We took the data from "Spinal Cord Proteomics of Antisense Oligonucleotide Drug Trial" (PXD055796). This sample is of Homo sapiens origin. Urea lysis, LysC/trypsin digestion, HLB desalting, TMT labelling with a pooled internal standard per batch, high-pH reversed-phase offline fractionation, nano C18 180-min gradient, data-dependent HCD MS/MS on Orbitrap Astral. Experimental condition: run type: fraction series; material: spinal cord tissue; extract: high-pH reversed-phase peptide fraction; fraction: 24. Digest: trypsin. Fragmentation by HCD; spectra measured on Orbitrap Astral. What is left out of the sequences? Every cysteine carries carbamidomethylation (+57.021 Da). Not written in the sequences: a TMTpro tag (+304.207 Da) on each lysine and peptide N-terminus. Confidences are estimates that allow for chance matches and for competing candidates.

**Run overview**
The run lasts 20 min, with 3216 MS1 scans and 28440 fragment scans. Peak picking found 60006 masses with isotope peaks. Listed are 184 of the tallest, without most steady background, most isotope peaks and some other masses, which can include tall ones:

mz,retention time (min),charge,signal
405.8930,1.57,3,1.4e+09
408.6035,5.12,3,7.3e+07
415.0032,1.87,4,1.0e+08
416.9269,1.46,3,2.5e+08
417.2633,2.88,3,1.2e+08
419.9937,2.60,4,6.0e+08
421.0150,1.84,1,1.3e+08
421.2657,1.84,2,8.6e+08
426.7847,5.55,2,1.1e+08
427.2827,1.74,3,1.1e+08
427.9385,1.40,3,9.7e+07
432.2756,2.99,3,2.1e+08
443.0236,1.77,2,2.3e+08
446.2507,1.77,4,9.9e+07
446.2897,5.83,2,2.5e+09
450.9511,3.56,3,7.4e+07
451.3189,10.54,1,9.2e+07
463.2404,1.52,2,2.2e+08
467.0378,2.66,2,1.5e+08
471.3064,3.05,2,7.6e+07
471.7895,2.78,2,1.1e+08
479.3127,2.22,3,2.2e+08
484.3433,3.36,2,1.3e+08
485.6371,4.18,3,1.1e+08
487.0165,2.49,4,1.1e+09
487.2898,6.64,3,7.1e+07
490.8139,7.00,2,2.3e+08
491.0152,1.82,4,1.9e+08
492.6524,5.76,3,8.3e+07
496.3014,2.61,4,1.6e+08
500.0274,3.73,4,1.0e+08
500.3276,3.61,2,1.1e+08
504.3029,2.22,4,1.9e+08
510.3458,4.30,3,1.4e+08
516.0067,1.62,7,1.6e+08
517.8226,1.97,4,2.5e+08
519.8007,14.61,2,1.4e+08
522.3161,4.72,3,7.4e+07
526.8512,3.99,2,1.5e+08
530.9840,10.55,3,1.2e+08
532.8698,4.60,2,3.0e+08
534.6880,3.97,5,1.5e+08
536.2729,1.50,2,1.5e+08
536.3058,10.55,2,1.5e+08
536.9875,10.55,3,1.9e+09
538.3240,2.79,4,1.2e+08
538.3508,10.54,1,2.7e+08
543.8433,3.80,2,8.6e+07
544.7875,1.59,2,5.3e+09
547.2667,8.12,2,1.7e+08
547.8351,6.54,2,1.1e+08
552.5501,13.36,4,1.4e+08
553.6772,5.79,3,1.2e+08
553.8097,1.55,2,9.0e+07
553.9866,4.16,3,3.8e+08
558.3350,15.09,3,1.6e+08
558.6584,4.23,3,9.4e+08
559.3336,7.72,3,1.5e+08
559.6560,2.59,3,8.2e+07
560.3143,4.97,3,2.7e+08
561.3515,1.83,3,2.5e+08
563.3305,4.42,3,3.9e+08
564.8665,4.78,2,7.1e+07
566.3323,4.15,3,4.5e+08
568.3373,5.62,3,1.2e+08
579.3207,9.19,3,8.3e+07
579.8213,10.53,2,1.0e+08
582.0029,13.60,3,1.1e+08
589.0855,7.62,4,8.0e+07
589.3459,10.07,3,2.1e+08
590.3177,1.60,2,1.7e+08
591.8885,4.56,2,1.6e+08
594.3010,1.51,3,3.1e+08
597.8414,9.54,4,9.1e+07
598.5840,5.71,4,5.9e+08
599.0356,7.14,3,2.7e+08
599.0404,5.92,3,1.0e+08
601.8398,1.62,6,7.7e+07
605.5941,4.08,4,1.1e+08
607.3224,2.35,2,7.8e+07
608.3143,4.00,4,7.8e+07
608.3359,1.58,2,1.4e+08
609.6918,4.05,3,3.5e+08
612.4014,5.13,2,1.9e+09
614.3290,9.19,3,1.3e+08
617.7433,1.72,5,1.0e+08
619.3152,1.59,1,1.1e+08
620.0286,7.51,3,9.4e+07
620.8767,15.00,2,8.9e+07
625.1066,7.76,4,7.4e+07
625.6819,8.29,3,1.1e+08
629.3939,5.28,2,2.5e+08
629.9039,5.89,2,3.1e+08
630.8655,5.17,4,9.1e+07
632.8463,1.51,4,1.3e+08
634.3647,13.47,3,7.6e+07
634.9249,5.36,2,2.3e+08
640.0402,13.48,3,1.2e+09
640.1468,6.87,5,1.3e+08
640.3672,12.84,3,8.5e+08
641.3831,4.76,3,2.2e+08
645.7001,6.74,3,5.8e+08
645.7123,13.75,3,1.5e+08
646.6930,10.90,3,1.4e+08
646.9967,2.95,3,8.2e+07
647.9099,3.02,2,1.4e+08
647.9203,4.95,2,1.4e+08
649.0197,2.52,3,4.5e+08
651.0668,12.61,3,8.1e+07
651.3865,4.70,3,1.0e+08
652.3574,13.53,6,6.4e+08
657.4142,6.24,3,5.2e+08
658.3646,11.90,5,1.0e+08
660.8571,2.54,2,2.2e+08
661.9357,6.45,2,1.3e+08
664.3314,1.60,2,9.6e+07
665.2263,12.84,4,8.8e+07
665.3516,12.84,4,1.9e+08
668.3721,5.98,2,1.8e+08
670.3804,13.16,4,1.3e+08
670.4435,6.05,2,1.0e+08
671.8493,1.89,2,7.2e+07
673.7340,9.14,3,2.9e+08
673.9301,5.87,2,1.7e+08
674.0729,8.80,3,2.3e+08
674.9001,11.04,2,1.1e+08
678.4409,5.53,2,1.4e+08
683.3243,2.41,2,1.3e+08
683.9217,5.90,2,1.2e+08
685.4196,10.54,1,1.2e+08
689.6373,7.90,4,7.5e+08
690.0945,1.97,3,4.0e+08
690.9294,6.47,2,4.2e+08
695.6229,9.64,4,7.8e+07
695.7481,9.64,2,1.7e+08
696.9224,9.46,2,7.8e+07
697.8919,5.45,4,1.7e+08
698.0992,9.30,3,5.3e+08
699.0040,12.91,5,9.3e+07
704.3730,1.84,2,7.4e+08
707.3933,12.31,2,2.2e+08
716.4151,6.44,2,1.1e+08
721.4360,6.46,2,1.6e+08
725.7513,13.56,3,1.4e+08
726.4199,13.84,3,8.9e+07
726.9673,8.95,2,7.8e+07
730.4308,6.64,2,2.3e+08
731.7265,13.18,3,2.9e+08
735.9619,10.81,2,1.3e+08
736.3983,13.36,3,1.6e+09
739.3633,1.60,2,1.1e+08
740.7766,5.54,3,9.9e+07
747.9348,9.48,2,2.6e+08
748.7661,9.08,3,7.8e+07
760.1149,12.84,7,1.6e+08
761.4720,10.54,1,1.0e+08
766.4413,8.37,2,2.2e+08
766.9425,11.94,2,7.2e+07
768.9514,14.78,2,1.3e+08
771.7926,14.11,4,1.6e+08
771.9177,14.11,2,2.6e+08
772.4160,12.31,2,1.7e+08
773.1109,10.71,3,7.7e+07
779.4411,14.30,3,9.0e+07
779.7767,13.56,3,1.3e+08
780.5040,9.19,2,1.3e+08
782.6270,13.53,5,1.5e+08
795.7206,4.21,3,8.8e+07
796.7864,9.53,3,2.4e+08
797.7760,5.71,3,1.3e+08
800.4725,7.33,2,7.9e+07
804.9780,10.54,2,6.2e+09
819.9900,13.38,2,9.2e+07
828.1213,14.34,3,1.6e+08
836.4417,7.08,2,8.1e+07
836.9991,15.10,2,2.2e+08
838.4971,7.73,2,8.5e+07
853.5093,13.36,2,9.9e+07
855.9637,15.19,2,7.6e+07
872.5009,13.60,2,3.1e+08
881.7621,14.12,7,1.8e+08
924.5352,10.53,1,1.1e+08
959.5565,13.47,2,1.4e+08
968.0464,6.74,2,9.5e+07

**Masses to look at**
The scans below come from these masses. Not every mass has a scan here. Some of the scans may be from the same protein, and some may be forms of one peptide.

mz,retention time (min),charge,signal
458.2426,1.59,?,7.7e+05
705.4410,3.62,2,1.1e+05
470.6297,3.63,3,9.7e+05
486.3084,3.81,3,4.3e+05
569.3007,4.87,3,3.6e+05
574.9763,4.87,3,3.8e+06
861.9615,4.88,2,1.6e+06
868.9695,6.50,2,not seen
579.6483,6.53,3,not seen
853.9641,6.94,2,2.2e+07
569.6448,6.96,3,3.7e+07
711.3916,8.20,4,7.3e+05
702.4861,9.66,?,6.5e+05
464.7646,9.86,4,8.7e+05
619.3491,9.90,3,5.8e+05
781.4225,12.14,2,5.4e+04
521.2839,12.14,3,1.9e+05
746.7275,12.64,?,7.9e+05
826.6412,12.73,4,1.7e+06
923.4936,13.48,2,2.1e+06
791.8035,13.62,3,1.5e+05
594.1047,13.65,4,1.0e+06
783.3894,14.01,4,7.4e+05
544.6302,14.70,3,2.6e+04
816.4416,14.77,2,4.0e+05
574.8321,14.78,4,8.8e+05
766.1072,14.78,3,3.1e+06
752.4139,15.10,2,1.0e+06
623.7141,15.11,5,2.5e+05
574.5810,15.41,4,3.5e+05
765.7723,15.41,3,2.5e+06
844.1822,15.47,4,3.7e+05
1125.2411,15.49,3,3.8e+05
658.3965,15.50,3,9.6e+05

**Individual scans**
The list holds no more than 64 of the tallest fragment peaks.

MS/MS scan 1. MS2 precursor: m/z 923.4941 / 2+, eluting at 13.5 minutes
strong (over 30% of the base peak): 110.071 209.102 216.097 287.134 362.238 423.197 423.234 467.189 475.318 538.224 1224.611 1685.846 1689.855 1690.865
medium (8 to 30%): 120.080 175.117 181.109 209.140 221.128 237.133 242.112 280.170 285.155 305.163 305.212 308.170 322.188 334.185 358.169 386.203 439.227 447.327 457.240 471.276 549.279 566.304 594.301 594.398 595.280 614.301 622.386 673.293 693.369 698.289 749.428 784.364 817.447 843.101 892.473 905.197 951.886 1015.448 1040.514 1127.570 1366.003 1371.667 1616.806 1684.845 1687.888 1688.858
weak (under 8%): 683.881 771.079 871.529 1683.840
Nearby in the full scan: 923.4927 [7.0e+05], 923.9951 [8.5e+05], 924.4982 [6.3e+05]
Ranked matches:
#1 GIFPSGLFQGDTFR (prob. 99%)
Identified fragments: {"immonium F": 120.080, "y1": 175.117, "internal-PSG": 242.112, "y2-NH3": 305.163, "tag ion": 305.212, "y2": 322.188, "b1": 362.238, "y3": 423.234, "a2": 447.327, "b2": 475.318, "a3": 594.398, "y5": 595.280, "b3": 622.386, "y9": 1040.514, "y11": 1224.611, "y12": 1371.667}

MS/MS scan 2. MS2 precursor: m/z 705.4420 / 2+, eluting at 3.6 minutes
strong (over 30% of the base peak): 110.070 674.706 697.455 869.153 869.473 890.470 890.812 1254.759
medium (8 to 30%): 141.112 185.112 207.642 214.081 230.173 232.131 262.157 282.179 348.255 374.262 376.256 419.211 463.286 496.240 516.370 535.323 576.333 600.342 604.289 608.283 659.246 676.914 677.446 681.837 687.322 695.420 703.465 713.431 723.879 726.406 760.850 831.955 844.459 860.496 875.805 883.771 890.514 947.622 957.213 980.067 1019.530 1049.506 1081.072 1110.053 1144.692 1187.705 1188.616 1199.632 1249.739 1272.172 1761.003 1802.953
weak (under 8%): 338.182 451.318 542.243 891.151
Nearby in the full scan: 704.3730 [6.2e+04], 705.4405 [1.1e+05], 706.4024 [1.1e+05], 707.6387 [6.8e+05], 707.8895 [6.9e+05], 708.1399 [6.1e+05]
Ranked matches:
#1 ASHIFVK (prob. 75%)
Identified fragments: {"immonium H": 110.070, "a1": 348.255, "b1": 376.256, "y1": 451.318, "b2": 463.286, "b3": 600.342, "b4-H2O": 695.420, "y3": 697.455, "b4": 713.431, "b5": 860.496}

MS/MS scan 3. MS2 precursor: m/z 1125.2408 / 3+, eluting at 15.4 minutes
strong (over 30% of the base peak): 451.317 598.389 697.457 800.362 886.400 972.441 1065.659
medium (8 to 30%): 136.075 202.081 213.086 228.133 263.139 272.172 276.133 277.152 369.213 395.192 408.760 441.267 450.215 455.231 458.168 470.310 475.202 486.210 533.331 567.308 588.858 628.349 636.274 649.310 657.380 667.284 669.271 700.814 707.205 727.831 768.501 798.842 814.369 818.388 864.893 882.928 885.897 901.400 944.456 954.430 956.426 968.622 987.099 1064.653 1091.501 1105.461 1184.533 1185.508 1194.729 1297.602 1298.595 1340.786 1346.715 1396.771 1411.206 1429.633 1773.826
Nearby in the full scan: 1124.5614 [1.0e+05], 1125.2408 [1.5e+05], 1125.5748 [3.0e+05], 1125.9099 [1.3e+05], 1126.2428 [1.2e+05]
Ranked matches:
#1 FDCSSAPDICSNLYVFQPSLAVFK (prob. 99%)
Identified fragments: {"immonium Y": 136.075, "internal-SN": 202.081, "internal-PD": 213.086, "internal-NL": 228.133, "internal-YV": 263.139, "internal-FQ": 276.133, "internal-LY": 277.152, "internal-PSLA": 369.213, "y1": 451.317, "y7²⁺": 533.331, "b2": 567.308, "y8-NH3²⁺": 588.858, "y2": 598.389, "y3": 697.457, "y4": 768.501, "b4": 814.369, "b5": 901.400, "b6-H2O": 954.430, "y6": 968.622, "b6": 972.441, "y7": 1065.659, "b8": 1184.533, "b9": 1297.602, "b9 13C": 1298.595, "y9": 1340.786}

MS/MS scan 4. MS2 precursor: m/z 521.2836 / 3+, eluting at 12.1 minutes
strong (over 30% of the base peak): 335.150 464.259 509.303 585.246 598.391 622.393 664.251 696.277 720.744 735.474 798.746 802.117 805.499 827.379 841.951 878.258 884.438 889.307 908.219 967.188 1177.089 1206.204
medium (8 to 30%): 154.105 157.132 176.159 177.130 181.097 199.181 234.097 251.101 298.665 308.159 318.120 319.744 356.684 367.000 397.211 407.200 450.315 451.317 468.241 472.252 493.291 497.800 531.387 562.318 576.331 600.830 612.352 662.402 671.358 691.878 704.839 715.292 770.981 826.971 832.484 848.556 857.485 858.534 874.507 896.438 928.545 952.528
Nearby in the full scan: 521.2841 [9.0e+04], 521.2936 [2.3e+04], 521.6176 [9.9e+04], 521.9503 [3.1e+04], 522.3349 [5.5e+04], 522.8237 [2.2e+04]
Ranked matches:
#1 FGLLLESYCR (prob. 99%)
Identified fragments: {"y2-NH3": 318.120, "y2": 335.150, "b2": 509.303, "y4": 585.246, "b3": 622.393, "y5-H2O": 696.277, "b4": 735.474, "y6": 827.379, "b5": 848.556}

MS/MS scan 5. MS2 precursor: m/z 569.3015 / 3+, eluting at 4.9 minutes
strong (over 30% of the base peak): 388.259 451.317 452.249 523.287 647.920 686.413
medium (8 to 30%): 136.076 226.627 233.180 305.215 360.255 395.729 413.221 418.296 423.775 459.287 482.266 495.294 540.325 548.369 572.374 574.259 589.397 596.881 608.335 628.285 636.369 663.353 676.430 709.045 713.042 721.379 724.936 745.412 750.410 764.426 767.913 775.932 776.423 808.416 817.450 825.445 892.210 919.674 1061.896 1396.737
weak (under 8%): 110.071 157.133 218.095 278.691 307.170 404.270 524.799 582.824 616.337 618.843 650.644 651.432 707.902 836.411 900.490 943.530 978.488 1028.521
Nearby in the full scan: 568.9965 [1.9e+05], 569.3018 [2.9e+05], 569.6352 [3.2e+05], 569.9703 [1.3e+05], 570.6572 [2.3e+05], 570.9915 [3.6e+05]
Ranked matches:
#1 M[Oxidation]ALNMN[Ammonia-loss]NYK (prob. 35%)
#2 M[Oxidation]ALNMNN[Ammonia-loss]YK (prob. 35%)
Identified fragments (top candidate): {"immonium Y": 136.076, "tag ion": 305.215, "y4²⁺": 413.221, "y1": 451.317, "b1": 452.249, "b2-CH4SO": 459.287, "a2": 495.294, "b2": 523.287, "b3-CH4SO": 572.374, "b3": 636.369, "b4-CH4SO": 686.413, "b4": 750.410, "y4-NH3": 808.416, "b5-CH4SO": 817.450, "y4": 825.445}

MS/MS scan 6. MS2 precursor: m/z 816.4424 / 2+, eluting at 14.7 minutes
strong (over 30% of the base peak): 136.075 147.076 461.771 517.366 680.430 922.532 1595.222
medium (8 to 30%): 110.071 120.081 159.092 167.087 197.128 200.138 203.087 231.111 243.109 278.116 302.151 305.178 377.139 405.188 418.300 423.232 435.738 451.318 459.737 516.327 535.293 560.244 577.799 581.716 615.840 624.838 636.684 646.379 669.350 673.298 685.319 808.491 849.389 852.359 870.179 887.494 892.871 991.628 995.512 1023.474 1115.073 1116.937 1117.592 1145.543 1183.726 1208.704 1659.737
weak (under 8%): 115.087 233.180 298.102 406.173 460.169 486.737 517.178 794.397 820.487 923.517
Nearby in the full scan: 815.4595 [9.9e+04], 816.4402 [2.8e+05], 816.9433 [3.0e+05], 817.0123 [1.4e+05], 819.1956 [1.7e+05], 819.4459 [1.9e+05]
Ranked matches:
#1 LVYQNIFTAMQ (prob. 99%)
Identified fragments: {"immonium F": 120.081, "immonium Y": 136.075, "y1": 147.076, "y2": 278.116, "internal-YQN": 406.173, "b1": 418.300, "b2": 517.366, "b3": 680.430, "b4": 808.491, "b5": 922.532}

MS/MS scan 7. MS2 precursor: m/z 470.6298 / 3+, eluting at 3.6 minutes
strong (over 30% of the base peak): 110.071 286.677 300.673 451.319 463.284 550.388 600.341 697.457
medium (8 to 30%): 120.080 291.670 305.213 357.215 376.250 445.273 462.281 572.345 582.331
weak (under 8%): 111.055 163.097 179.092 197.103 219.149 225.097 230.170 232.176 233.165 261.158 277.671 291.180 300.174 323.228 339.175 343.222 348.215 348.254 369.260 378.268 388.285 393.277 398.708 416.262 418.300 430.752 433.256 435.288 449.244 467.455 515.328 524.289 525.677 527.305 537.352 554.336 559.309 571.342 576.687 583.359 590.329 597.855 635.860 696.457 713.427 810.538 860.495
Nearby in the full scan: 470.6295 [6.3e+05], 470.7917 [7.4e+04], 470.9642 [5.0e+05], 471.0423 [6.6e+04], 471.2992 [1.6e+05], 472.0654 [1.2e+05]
Ranked matches:
#1 ASHIFVK (prob. 99%)
Identified fragments: {"immonium H": 110.071, "immonium F": 120.080, "internal-SH-CO": 197.103, "internal-SH": 225.097, "internal-IF-CO": 233.165, "internal-IF": 261.158, "b3-H2O²⁺": 291.670, "b3²⁺": 300.673, "tag ion": 305.213, "b4-H2O²⁺": 348.215, "a1": 348.254, "b4²⁺": 357.215, "b1": 376.250, "b5²⁺": 430.752, "a2": 435.288, "b2-H2O": 445.273, "y1": 451.319, "b2": 463.284, "y2": 550.388, "a3": 572.345, "b3-H2O": 582.331, "b3": 600.341, "y3": 697.457, "b4": 713.427, "y4": 810.538, "b5": 860.495}

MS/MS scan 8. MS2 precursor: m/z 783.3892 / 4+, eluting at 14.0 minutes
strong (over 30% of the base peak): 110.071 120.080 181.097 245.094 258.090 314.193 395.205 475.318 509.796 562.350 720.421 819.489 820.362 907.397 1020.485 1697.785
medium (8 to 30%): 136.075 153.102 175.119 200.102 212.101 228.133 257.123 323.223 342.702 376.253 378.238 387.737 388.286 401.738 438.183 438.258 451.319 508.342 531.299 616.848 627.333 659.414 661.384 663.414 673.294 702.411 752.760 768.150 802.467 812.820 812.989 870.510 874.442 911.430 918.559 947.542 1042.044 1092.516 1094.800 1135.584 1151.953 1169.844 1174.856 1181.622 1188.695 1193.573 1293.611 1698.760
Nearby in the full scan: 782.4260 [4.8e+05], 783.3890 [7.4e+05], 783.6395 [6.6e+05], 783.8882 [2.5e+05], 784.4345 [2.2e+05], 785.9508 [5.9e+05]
Ranked matches:
#1 AVSTGVQAGIPM[Oxidation]PCFTTALSFYDGYR as its M+1 isotope (prob. 85%)
#2 AVSTGVQAGIP[Oxidation]MPCFTTALSFYDGYR as its M+1 isotope (prob. 10%)
Identified fragments (top candidate): {"immonium F": 120.080, "immonium Y": 136.075, "y1": 175.119, "internal-QAG": 257.123, "b1": 376.253, "y3": 395.205, "b2": 475.318, "b3": 562.350, "y5": 673.294, "b5-H2O": 702.411, "b5": 720.421, "b6": 819.489, "y6": 820.362, "y7": 907.397, "b7": 947.542, "y8": 1020.485, "b10": 1188.695, "y11": 1293.611, "y14": 1697.785}

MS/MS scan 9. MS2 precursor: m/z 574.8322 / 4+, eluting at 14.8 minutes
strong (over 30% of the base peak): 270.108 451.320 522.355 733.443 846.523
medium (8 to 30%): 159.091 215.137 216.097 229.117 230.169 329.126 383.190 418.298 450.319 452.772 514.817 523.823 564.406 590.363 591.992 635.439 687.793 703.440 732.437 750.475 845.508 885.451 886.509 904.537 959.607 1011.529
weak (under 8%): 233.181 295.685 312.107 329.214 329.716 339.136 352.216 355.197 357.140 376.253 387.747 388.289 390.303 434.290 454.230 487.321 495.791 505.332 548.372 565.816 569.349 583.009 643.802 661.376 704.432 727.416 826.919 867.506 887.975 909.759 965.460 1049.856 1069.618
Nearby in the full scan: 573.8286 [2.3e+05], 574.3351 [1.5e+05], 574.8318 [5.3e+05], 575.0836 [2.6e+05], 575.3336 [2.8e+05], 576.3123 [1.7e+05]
Ranked matches:
#1 LSLDLLSQMSPGDLAK (prob. 99%)
Identified fragments: {"internal-SQ": 216.097, "internal-LD": 229.117, "internal-PGD": 270.108, "internal-SPGD": 357.140, "internal-PGDL": 383.190, "a1": 390.303, "b1": 418.298, "y1-NH3": 434.290, "y1": 451.320, "y6²⁺": 452.772, "internal-PGDLA": 454.230, "b2-H2O": 487.321, "b2": 505.332, "y2": 522.355, "y3": 635.439, "b4": 733.443, "y4": 750.475, "b5": 846.523, "y14-NH3²⁺": 887.975, "y6": 904.537, "b6": 959.607}

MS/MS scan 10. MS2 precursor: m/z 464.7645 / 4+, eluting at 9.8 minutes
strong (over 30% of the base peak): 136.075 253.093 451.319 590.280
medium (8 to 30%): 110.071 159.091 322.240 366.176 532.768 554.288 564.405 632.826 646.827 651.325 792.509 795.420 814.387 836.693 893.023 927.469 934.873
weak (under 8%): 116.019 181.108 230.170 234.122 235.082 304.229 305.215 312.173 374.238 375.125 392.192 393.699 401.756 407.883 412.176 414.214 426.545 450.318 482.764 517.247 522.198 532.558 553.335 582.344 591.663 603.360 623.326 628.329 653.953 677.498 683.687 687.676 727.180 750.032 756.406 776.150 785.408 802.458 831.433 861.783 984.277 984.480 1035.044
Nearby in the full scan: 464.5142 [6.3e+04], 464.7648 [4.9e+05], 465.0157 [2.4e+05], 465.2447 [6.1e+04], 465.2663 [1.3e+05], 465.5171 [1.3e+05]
Ranked matches:
#1 CWYIHDLLK (prob. 99%)
Identified fragments: {"immonium H": 110.071, "immonium Y": 136.075, "immonium W": 159.091, "internal-HD": 253.093, "tag ion": 305.215, "internal-IHD": 366.176, "internal-YIH": 414.214, "y1": 451.319, "b5²⁺": 532.768, "y2": 564.405, "b6²⁺": 590.280, "y7²⁺": 603.360, "a2": 623.326, "b7²⁺": 646.827, "b2": 651.325, "y4": 792.509, "b3": 814.387, "b4": 927.469}

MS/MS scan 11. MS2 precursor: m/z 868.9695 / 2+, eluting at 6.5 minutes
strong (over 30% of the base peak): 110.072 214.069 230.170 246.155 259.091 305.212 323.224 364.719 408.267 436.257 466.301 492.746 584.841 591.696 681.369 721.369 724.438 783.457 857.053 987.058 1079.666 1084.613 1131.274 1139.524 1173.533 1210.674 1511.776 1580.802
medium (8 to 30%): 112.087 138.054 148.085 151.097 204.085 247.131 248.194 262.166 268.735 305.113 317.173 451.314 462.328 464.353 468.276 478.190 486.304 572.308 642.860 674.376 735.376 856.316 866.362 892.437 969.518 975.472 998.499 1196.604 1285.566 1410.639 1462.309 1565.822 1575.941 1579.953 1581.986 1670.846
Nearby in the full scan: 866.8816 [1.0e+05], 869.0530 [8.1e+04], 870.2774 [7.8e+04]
Ranked matches:
#1 MFTNNTCLK (prob. 90%)
Identified fragments: {"a1": 408.267, "b1": 436.257, "y1": 451.314, "y3": 724.438, "b7": 1173.533}

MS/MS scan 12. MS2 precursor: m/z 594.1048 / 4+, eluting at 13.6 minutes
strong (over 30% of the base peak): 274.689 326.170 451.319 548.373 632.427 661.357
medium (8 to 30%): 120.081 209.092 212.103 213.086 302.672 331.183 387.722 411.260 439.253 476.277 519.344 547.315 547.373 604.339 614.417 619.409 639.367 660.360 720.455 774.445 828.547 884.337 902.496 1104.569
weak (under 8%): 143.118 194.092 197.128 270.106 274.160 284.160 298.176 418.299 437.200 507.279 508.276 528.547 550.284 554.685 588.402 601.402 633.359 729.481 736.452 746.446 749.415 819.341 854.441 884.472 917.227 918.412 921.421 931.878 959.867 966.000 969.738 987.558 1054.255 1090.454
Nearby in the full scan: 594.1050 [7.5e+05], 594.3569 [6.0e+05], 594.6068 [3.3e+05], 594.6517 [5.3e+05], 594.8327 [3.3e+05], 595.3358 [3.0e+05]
Ranked matches:
#1 GNAGGIQPDLLISLTAPK (prob. 99%)
Identified fragments: {"internal-PD": 213.086, "y2²⁺": 274.689, "internal-PDL": 326.170, "internal-PDLL": 439.253, "y1": 451.319, "b2": 476.277, "b3": 547.315, "y2": 548.373, "y3-H2O": 601.402, "b4": 604.339, "y3": 619.409, "a5": 633.359, "internal-PDLLIS": 639.367, "b5": 661.357, "y4": 720.455, "y11²⁺": 736.452, "a6": 746.446, "b6": 774.445, "b7": 902.496}

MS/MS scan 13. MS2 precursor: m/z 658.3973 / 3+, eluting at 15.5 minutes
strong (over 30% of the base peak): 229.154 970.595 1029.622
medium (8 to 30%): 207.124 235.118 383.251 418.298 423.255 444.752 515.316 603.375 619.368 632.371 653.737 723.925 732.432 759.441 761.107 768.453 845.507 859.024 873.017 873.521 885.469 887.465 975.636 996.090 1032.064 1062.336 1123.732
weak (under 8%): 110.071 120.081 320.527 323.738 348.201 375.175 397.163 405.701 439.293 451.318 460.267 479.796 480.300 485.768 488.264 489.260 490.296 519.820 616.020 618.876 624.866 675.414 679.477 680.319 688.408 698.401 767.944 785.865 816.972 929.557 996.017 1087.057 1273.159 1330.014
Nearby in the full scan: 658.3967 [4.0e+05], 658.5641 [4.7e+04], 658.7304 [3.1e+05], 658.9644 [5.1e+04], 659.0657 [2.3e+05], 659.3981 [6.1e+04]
Ranked matches:
#1 ANLLEIAPHLSAPLPI (prob. 99%)
Identified fragments: {"immonium H": 110.071, "y2": 229.154, "internal-PHL": 348.201, "y4": 439.293, "b2": 490.296, "b3": 603.375, "b9²⁺": 632.371, "b11-NH3²⁺": 723.925, "b11²⁺": 732.432, "b12-NH3²⁺": 759.441, "b12²⁺": 767.944, "b5": 845.507, "b14²⁺": 873.017, "b14²⁺ 13C": 873.521, "b7": 1029.622}

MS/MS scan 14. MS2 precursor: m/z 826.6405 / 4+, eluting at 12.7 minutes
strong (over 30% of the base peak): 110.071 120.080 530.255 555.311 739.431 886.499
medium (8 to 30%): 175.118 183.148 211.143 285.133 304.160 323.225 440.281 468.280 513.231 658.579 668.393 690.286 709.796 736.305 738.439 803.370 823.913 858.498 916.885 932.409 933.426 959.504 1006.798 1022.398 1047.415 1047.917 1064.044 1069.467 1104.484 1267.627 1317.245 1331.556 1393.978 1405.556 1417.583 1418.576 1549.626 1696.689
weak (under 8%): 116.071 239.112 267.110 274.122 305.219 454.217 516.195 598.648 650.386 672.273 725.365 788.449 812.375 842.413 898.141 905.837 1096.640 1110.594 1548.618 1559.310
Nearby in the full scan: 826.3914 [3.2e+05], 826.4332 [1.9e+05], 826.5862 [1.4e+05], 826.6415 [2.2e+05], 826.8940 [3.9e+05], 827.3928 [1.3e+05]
Ranked matches:
#1 YSIAFPLLCTHFMSCTHELCPEER as its M+1 isotope (prob. 99%)
Identified fragments: {"immonium H": 110.071, "immonium F": 120.080, "y1": 175.118, "internal-PL-CO": 183.148, "internal-PL": 211.143, "internal-TH": 239.112, "internal-HE": 267.110, "internal-LC": 274.122, "internal-HF": 285.133, "y2": 304.160, "a1": 440.281, "b1": 468.280, "y4-NH3": 513.231, "y4": 530.255, "b2": 555.311, "b3-H2O": 650.386, "b3": 668.393, "y5-H2O": 672.273, "y5": 690.286, "y17³⁺": 736.305, "b4": 739.431, "y6": 803.370, "a5": 858.498, "b5": 886.499, "y14²⁺": 916.885, "y7": 932.409, "y16²⁺": 1047.415, "y16²⁺ 13C": 1047.917, "y8": 1069.467, "b7": 1096.640, "y11": 1417.583, "y11 13C": 1418.576, "y12": 1548.618, "y12 13C": 1549.626}

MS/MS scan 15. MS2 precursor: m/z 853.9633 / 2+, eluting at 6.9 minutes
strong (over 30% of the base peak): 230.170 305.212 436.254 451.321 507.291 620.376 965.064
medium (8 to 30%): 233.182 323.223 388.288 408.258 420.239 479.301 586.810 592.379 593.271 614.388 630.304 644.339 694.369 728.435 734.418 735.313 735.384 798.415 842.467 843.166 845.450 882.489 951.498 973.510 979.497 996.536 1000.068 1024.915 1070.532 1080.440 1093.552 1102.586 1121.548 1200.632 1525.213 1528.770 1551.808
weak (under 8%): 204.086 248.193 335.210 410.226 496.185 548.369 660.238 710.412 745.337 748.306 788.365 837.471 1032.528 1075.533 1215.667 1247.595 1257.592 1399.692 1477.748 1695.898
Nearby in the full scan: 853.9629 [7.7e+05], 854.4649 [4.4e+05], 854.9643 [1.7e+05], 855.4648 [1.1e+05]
Ranked matches:
#1 MALNMNNYK (prob. 99%)
Identified fragments: {"tag ion": 305.212, "a1": 408.258, "b1": 436.254, "y1": 451.321, "a2": 479.301, "b2": 507.291, "a3": 592.379, "y2": 614.388, "b3": 620.376, "y3-H2O": 710.412, "y3": 728.435, "b4": 734.418, "y4": 842.467, "precursor-NH3²⁺": 845.450, "y5": 973.510, "b6": 979.497, "y6-NH3": 1070.532, "b7-H2O": 1075.533, "b7": 1093.552, "y7": 1200.632}

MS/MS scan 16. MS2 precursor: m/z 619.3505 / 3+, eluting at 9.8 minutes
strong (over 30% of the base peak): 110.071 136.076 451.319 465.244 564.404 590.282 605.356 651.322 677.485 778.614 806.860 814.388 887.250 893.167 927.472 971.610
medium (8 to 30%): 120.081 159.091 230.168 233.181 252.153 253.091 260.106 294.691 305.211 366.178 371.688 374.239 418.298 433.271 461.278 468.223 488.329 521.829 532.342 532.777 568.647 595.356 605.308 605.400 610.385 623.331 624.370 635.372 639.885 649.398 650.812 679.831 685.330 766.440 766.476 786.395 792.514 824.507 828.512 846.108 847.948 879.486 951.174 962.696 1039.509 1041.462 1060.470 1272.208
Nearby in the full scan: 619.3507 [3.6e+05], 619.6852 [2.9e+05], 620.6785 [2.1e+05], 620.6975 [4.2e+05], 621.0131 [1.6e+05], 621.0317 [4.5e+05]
The same neutral mass as scan 10, in a different charge state and at about the same time. Recurring here: scan 10's b2, b3, b4, b6²⁺, y1, y2 and y4.
Ranked matches:
#1 CWYIHDLLK (prob. 99%)
Identified fragments: {"immonium H": 110.071, "immonium Y": 136.076, "immonium W": 159.091, "internal-HD": 253.091, "tag ion": 305.211, "internal-IHD": 366.178, "y1": 451.319, "b1": 465.244, "y6²⁺": 521.829, "y2": 564.404, "b6²⁺": 590.282, "a2": 623.331, "b2": 651.322, "y3": 677.485, "a3": 786.395, "y4": 792.514, "b3": 814.388, "b4": 927.472}

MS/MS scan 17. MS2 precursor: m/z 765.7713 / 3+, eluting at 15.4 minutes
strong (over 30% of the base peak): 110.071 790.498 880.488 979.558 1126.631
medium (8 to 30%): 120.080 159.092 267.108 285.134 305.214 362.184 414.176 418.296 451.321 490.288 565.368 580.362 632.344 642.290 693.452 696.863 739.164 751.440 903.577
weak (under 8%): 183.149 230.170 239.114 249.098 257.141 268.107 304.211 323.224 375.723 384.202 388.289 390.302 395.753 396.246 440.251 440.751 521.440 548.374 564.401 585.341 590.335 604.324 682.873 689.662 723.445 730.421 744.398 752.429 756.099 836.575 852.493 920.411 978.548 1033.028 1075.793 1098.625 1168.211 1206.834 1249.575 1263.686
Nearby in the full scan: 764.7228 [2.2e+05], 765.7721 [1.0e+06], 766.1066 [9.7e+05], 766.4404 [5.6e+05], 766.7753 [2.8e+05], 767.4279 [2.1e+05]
Ranked matches:
#1 IFWEVFHELPLEK (prob. 99%)
Identified fragments: {"immonium H": 110.071, "immonium F": 120.080, "immonium W": 159.092, "internal-HE-CO": 239.114, "internal-HE-H2O": 249.098, "internal-FH-CO": 257.141, "internal-HE": 267.108, "internal-FH": 285.134, "tag ion": 305.214, "internal-VFH": 384.202, "a1": 390.302, "y4²⁺": 395.753, "internal-FHE": 414.176, "b1": 418.296, "y1": 451.321, "b2": 565.368, "y2": 580.362, "y7²⁺": 585.341, "b7²⁺": 632.344, "y3": 693.452, "b8²⁺": 696.863, "a3": 723.445, "b9-H2O²⁺": 744.398, "b3": 751.440, "y4": 790.498, "a4": 852.493, "b4": 880.488, "y5": 903.577, "b5": 979.558, "a6": 1098.625, "b6": 1126.631, "b7": 1263.686}

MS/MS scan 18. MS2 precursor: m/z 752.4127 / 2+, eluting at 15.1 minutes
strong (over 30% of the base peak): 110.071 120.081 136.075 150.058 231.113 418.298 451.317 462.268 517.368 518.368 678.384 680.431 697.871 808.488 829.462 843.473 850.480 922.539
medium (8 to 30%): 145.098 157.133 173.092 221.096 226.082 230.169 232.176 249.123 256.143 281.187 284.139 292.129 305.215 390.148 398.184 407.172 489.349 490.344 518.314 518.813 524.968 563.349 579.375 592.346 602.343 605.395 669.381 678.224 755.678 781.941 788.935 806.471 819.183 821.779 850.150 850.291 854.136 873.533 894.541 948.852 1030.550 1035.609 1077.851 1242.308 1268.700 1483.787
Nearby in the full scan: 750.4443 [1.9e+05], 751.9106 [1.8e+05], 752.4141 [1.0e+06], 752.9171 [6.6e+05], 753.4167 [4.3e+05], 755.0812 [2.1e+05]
Relative to scan 6, the neutral mass is about 128.06 Da lighter. Recurring here: that scan's b1, b2, b3, b4 and b5. Moved by the same mass: scan 6's y2 to 150.058 (y1 here).
Ranked matches:
#1 LVYQNIFTAM (prob. 99%)
Identified fragments: {"immonium F": 120.081, "immonium Y": 136.075, "y1": 150.058, "y2": 221.096, "tag ion": 305.215, "b1": 418.298, "b2": 517.368, "b3": 680.431, "b4": 808.488, "a5": 894.541, "b5": 922.539, "b6": 1035.609}

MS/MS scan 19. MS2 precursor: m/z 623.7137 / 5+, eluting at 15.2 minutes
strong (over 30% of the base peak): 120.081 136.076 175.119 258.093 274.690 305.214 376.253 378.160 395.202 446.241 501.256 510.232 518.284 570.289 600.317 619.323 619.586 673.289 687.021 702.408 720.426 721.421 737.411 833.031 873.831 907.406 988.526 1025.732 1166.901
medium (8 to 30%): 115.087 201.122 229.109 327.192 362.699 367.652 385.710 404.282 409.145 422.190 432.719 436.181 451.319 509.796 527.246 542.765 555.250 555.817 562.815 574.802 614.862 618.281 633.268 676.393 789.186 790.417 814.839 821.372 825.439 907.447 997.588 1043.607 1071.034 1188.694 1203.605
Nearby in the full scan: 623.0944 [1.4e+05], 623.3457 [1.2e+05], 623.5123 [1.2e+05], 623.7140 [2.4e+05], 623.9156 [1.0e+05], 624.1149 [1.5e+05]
Ranked matches:
#1 AVSTGVQAGIPMPCFTTALSFYDGYR as its M+1 isotope (prob. 90%)
Identified fragments: {"immonium F": 120.081, "immonium Y": 136.076, "y1": 175.119, "tag ion": 305.214, "b1": 376.253, "y3": 395.202, "y4": 510.232, "y5": 673.289, "b5-H2O": 702.408, "b5": 720.426, "y7": 907.406, "b10": 1188.694}

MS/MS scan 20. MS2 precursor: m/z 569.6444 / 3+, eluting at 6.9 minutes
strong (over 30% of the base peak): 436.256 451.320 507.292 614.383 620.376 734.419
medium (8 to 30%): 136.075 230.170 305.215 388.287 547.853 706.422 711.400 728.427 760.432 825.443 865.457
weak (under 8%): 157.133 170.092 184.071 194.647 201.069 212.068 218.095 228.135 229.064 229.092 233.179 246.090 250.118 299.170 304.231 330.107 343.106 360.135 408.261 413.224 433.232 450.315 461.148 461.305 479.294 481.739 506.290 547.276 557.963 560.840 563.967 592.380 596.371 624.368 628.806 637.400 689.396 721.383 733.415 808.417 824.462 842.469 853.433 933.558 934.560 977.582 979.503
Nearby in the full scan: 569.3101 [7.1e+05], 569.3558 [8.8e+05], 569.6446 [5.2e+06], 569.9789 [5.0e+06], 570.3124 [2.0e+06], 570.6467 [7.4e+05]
Same neutral mass as scan 15, at another charge and at about the same time. Shared peaks include scan 15's b2, b3, b4, b6, y1, y2, y3 and y4.
Ranked matches:
#1 MALNMNNYK (prob. 99%)
Identified fragments: {"immonium Y": 136.075, "internal-NM-CO": 218.095, "internal-LN": 228.135, "internal-NN": 229.092, "internal-NM": 246.090, "internal-ALN": 299.170, "tag ion": 305.215, "internal-NMN": 360.135, "a1": 408.261, "y4-NH3²⁺": 413.224, "b1": 436.256, "y1": 451.320, "a2": 479.294, "b2": 507.292, "precursor-NH3³⁺": 563.967, "a3": 592.380, "y2-H2O": 596.371, "y2": 614.383, "b3": 620.376, "a4": 706.422, "y3-NH3": 711.400, "y3": 728.427, "b4": 734.419, "y4-H2O": 824.462, "y4-NH3": 825.443, "y4": 842.469, "b5": 865.457, "b6": 979.503}

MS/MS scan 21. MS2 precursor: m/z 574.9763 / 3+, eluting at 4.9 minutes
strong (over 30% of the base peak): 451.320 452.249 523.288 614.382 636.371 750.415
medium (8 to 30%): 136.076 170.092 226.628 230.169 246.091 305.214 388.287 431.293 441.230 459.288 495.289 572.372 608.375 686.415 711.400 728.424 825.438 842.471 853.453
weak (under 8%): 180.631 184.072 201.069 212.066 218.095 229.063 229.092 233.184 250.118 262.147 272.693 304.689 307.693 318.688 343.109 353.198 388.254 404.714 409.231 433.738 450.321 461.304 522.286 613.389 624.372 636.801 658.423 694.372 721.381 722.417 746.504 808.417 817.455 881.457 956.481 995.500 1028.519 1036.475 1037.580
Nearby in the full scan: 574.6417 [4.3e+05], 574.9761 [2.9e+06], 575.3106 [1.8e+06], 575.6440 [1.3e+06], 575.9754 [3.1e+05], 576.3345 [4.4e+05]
Compared with scan 15, the neutral mass is about 16.00 Da heavier. Shared peaks include that scan's y1, y2, y3 and y4. Shifted by that mass: scan 15's b1 to 452.249, b2 to 523.288, b3 to 636.371, b4 to 750.415, b6 to 995.500.
Ranked matches:
#1 M[Oxidation]ALNMNNYK (prob. 99%)
Identified fragments: {"immonium Y": 136.076, "internal-NM-CO": 218.095, "internal-NN": 229.092, "internal-NM": 246.091, "tag ion": 305.214, "y2²⁺": 307.693, "y1": 451.320, "b1": 452.249, "b2-CH4SO": 459.288, "a2": 495.289, "b2": 523.288, "b3-CH4SO": 572.372, "a3": 608.375, "y2": 614.382, "b3": 636.371, "b4-CH4SO": 686.415, "y3-NH3": 711.400, "a4": 722.417, "y3": 728.424, "b4": 750.415, "b5-CH4SO": 817.455, "y4-NH3": 825.438, "y4": 842.471, "a5": 853.453, "b5": 881.457, "y5-NH3": 956.481, "b6": 995.500}

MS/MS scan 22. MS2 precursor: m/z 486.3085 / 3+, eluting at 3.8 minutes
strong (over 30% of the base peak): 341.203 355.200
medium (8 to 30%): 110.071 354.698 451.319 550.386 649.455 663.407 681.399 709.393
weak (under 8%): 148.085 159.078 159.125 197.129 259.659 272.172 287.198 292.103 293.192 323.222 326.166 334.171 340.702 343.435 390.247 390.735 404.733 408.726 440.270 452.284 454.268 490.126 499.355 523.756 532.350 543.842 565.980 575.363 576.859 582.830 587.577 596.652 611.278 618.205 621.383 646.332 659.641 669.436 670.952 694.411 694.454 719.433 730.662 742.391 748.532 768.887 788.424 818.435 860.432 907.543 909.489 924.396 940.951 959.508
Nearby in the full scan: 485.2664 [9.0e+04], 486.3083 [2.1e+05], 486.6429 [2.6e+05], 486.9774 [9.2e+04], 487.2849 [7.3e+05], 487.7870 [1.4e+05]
Ranked matches:
#1 LN[Ammonia-loss]GHVVVK (prob. 40%)
Identified fragments: {"immonium H": 110.071, "internal-N[Ammonia-loss]GH": 292.103, "b4²⁺": 355.200, "b5²⁺": 404.733, "y1": 451.319, "b6²⁺": 454.268, "y2": 550.386, "y3": 649.455, "a4": 681.399, "b4": 709.393}

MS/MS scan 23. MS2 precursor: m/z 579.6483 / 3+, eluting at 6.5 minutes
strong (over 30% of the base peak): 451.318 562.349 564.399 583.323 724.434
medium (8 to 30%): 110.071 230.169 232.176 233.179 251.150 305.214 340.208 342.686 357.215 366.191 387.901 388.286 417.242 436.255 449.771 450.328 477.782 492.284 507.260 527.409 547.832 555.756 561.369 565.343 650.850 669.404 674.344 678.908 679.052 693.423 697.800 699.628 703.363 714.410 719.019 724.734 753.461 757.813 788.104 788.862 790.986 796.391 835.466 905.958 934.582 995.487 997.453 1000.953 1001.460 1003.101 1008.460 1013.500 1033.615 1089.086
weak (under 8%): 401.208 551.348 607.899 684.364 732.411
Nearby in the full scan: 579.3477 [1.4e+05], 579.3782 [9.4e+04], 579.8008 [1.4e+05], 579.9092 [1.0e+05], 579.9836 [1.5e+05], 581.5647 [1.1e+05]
The same neutral mass as scan 11, in a different charge state and at about the same time. Recurring here: that scan's b1, y1 and y3.
Ranked matches:
#1 MFTNNTCLK (prob. 99%)
Identified fragments: {"tag ion": 305.214, "b1": 436.255, "y1": 451.318, "y2": 564.399, "b2": 583.323, "b3": 684.364, "y3": 724.434, "b6-H2O": 995.487, "b6": 1013.500}

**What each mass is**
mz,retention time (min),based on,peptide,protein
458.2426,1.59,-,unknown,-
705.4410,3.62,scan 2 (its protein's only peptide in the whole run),ASHIFVK (uncertain),"TJP1, if the peptide is right (rests on one peptide)"
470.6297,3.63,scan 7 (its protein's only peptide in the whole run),ASHIFVK,TJP1 (rests on one peptide)
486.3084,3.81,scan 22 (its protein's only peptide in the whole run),LN[Ammonia-loss]GHVVVK (only a guess),"MLEC, if the peptide is right (rests on one peptide)"
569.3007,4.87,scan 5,M[Oxidation]ALNMN[Ammonia-loss]NYK (only a guess),"NEBL, if the peptide is right"
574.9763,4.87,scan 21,M[Oxidation]ALNMNNYK,NEBL
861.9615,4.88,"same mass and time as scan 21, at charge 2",M[Oxidation]ALNMNNYK,NEBL
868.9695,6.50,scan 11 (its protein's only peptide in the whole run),MFTNNTCLK,HECW2 (rests on one peptide)
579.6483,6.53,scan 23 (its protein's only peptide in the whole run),MFTNNTCLK,HECW2 (rests on one peptide)
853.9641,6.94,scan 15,MALNMNNYK,NEBL
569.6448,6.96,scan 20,MALNMNNYK,NEBL
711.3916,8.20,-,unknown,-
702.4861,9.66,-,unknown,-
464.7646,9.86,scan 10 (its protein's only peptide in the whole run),CWYIHDLLK,UFC1 (rests on one peptide)
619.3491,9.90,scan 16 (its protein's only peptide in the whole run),CWYIHDLLK,UFC1 (rests on one peptide)
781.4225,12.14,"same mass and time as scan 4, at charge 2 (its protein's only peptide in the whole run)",FGLLLESYCR,PIK3CA (rests on one peptide)
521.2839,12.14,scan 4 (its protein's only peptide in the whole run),FGLLLESYCR,PIK3CA (rests on one peptide)
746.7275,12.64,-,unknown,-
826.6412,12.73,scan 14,YSIAFPLLCTHFMSCTHELCPEER as its M+1 isotope,NCKAP1
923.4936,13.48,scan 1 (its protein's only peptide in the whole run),GIFPSGLFQGDTFR,CBL (rests on one peptide)
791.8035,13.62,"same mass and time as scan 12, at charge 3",GNAGGIQPDLLISLTAPK,NAXE
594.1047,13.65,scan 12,GNAGGIQPDLLISLTAPK,NAXE
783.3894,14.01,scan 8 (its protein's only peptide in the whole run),AVSTGVQAGIPM[Oxidation]PCFTTALSFYDGYR as its M+1 isotope (site uncertain),PGD (rests on one peptide)
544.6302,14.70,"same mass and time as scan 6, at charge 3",LVYQNIFTAMQ,GNAQ (or a close relative)
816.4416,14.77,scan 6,LVYQNIFTAMQ,GNAQ (or a close relative)
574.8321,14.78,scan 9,LSLDLLSQMSPGDLAK,LRSAM1
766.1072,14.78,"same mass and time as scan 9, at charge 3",LSLDLLSQMSPGDLAK,LRSAM1
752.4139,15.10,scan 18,LVYQNIFTAM,GNAQ (or a close relative)
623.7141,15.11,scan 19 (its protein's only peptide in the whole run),AVSTGVQAGIPMPCFTTALSFYDGYR as its M+1 isotope,PGD (rests on one peptide)
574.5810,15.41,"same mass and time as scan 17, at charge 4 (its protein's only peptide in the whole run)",IFWEVFHELPLEK,HERC4 (rests on one peptide)
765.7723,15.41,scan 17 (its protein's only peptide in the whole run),IFWEVFHELPLEK,HERC4 (rests on one peptide)
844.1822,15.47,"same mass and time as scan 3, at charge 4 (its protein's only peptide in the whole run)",FDCSSAPDICSNLYVFQPSLAVFK,DNAJC10 (rests on one peptide)
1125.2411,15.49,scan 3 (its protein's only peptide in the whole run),FDCSSAPDICSNLYVFQPSLAVFK,DNAJC10 (rests on one peptide)
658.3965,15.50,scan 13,ANLLEIAPHLSAPLPI,GPD2

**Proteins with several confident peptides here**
- Scans 6 and 18: 2 peptides of Guanine nucleotide-binding protein G(q) subunit alpha (GNAQ, P50148). These scans cover residues 78-88 of its 359 residues. Each could also come from a close relative.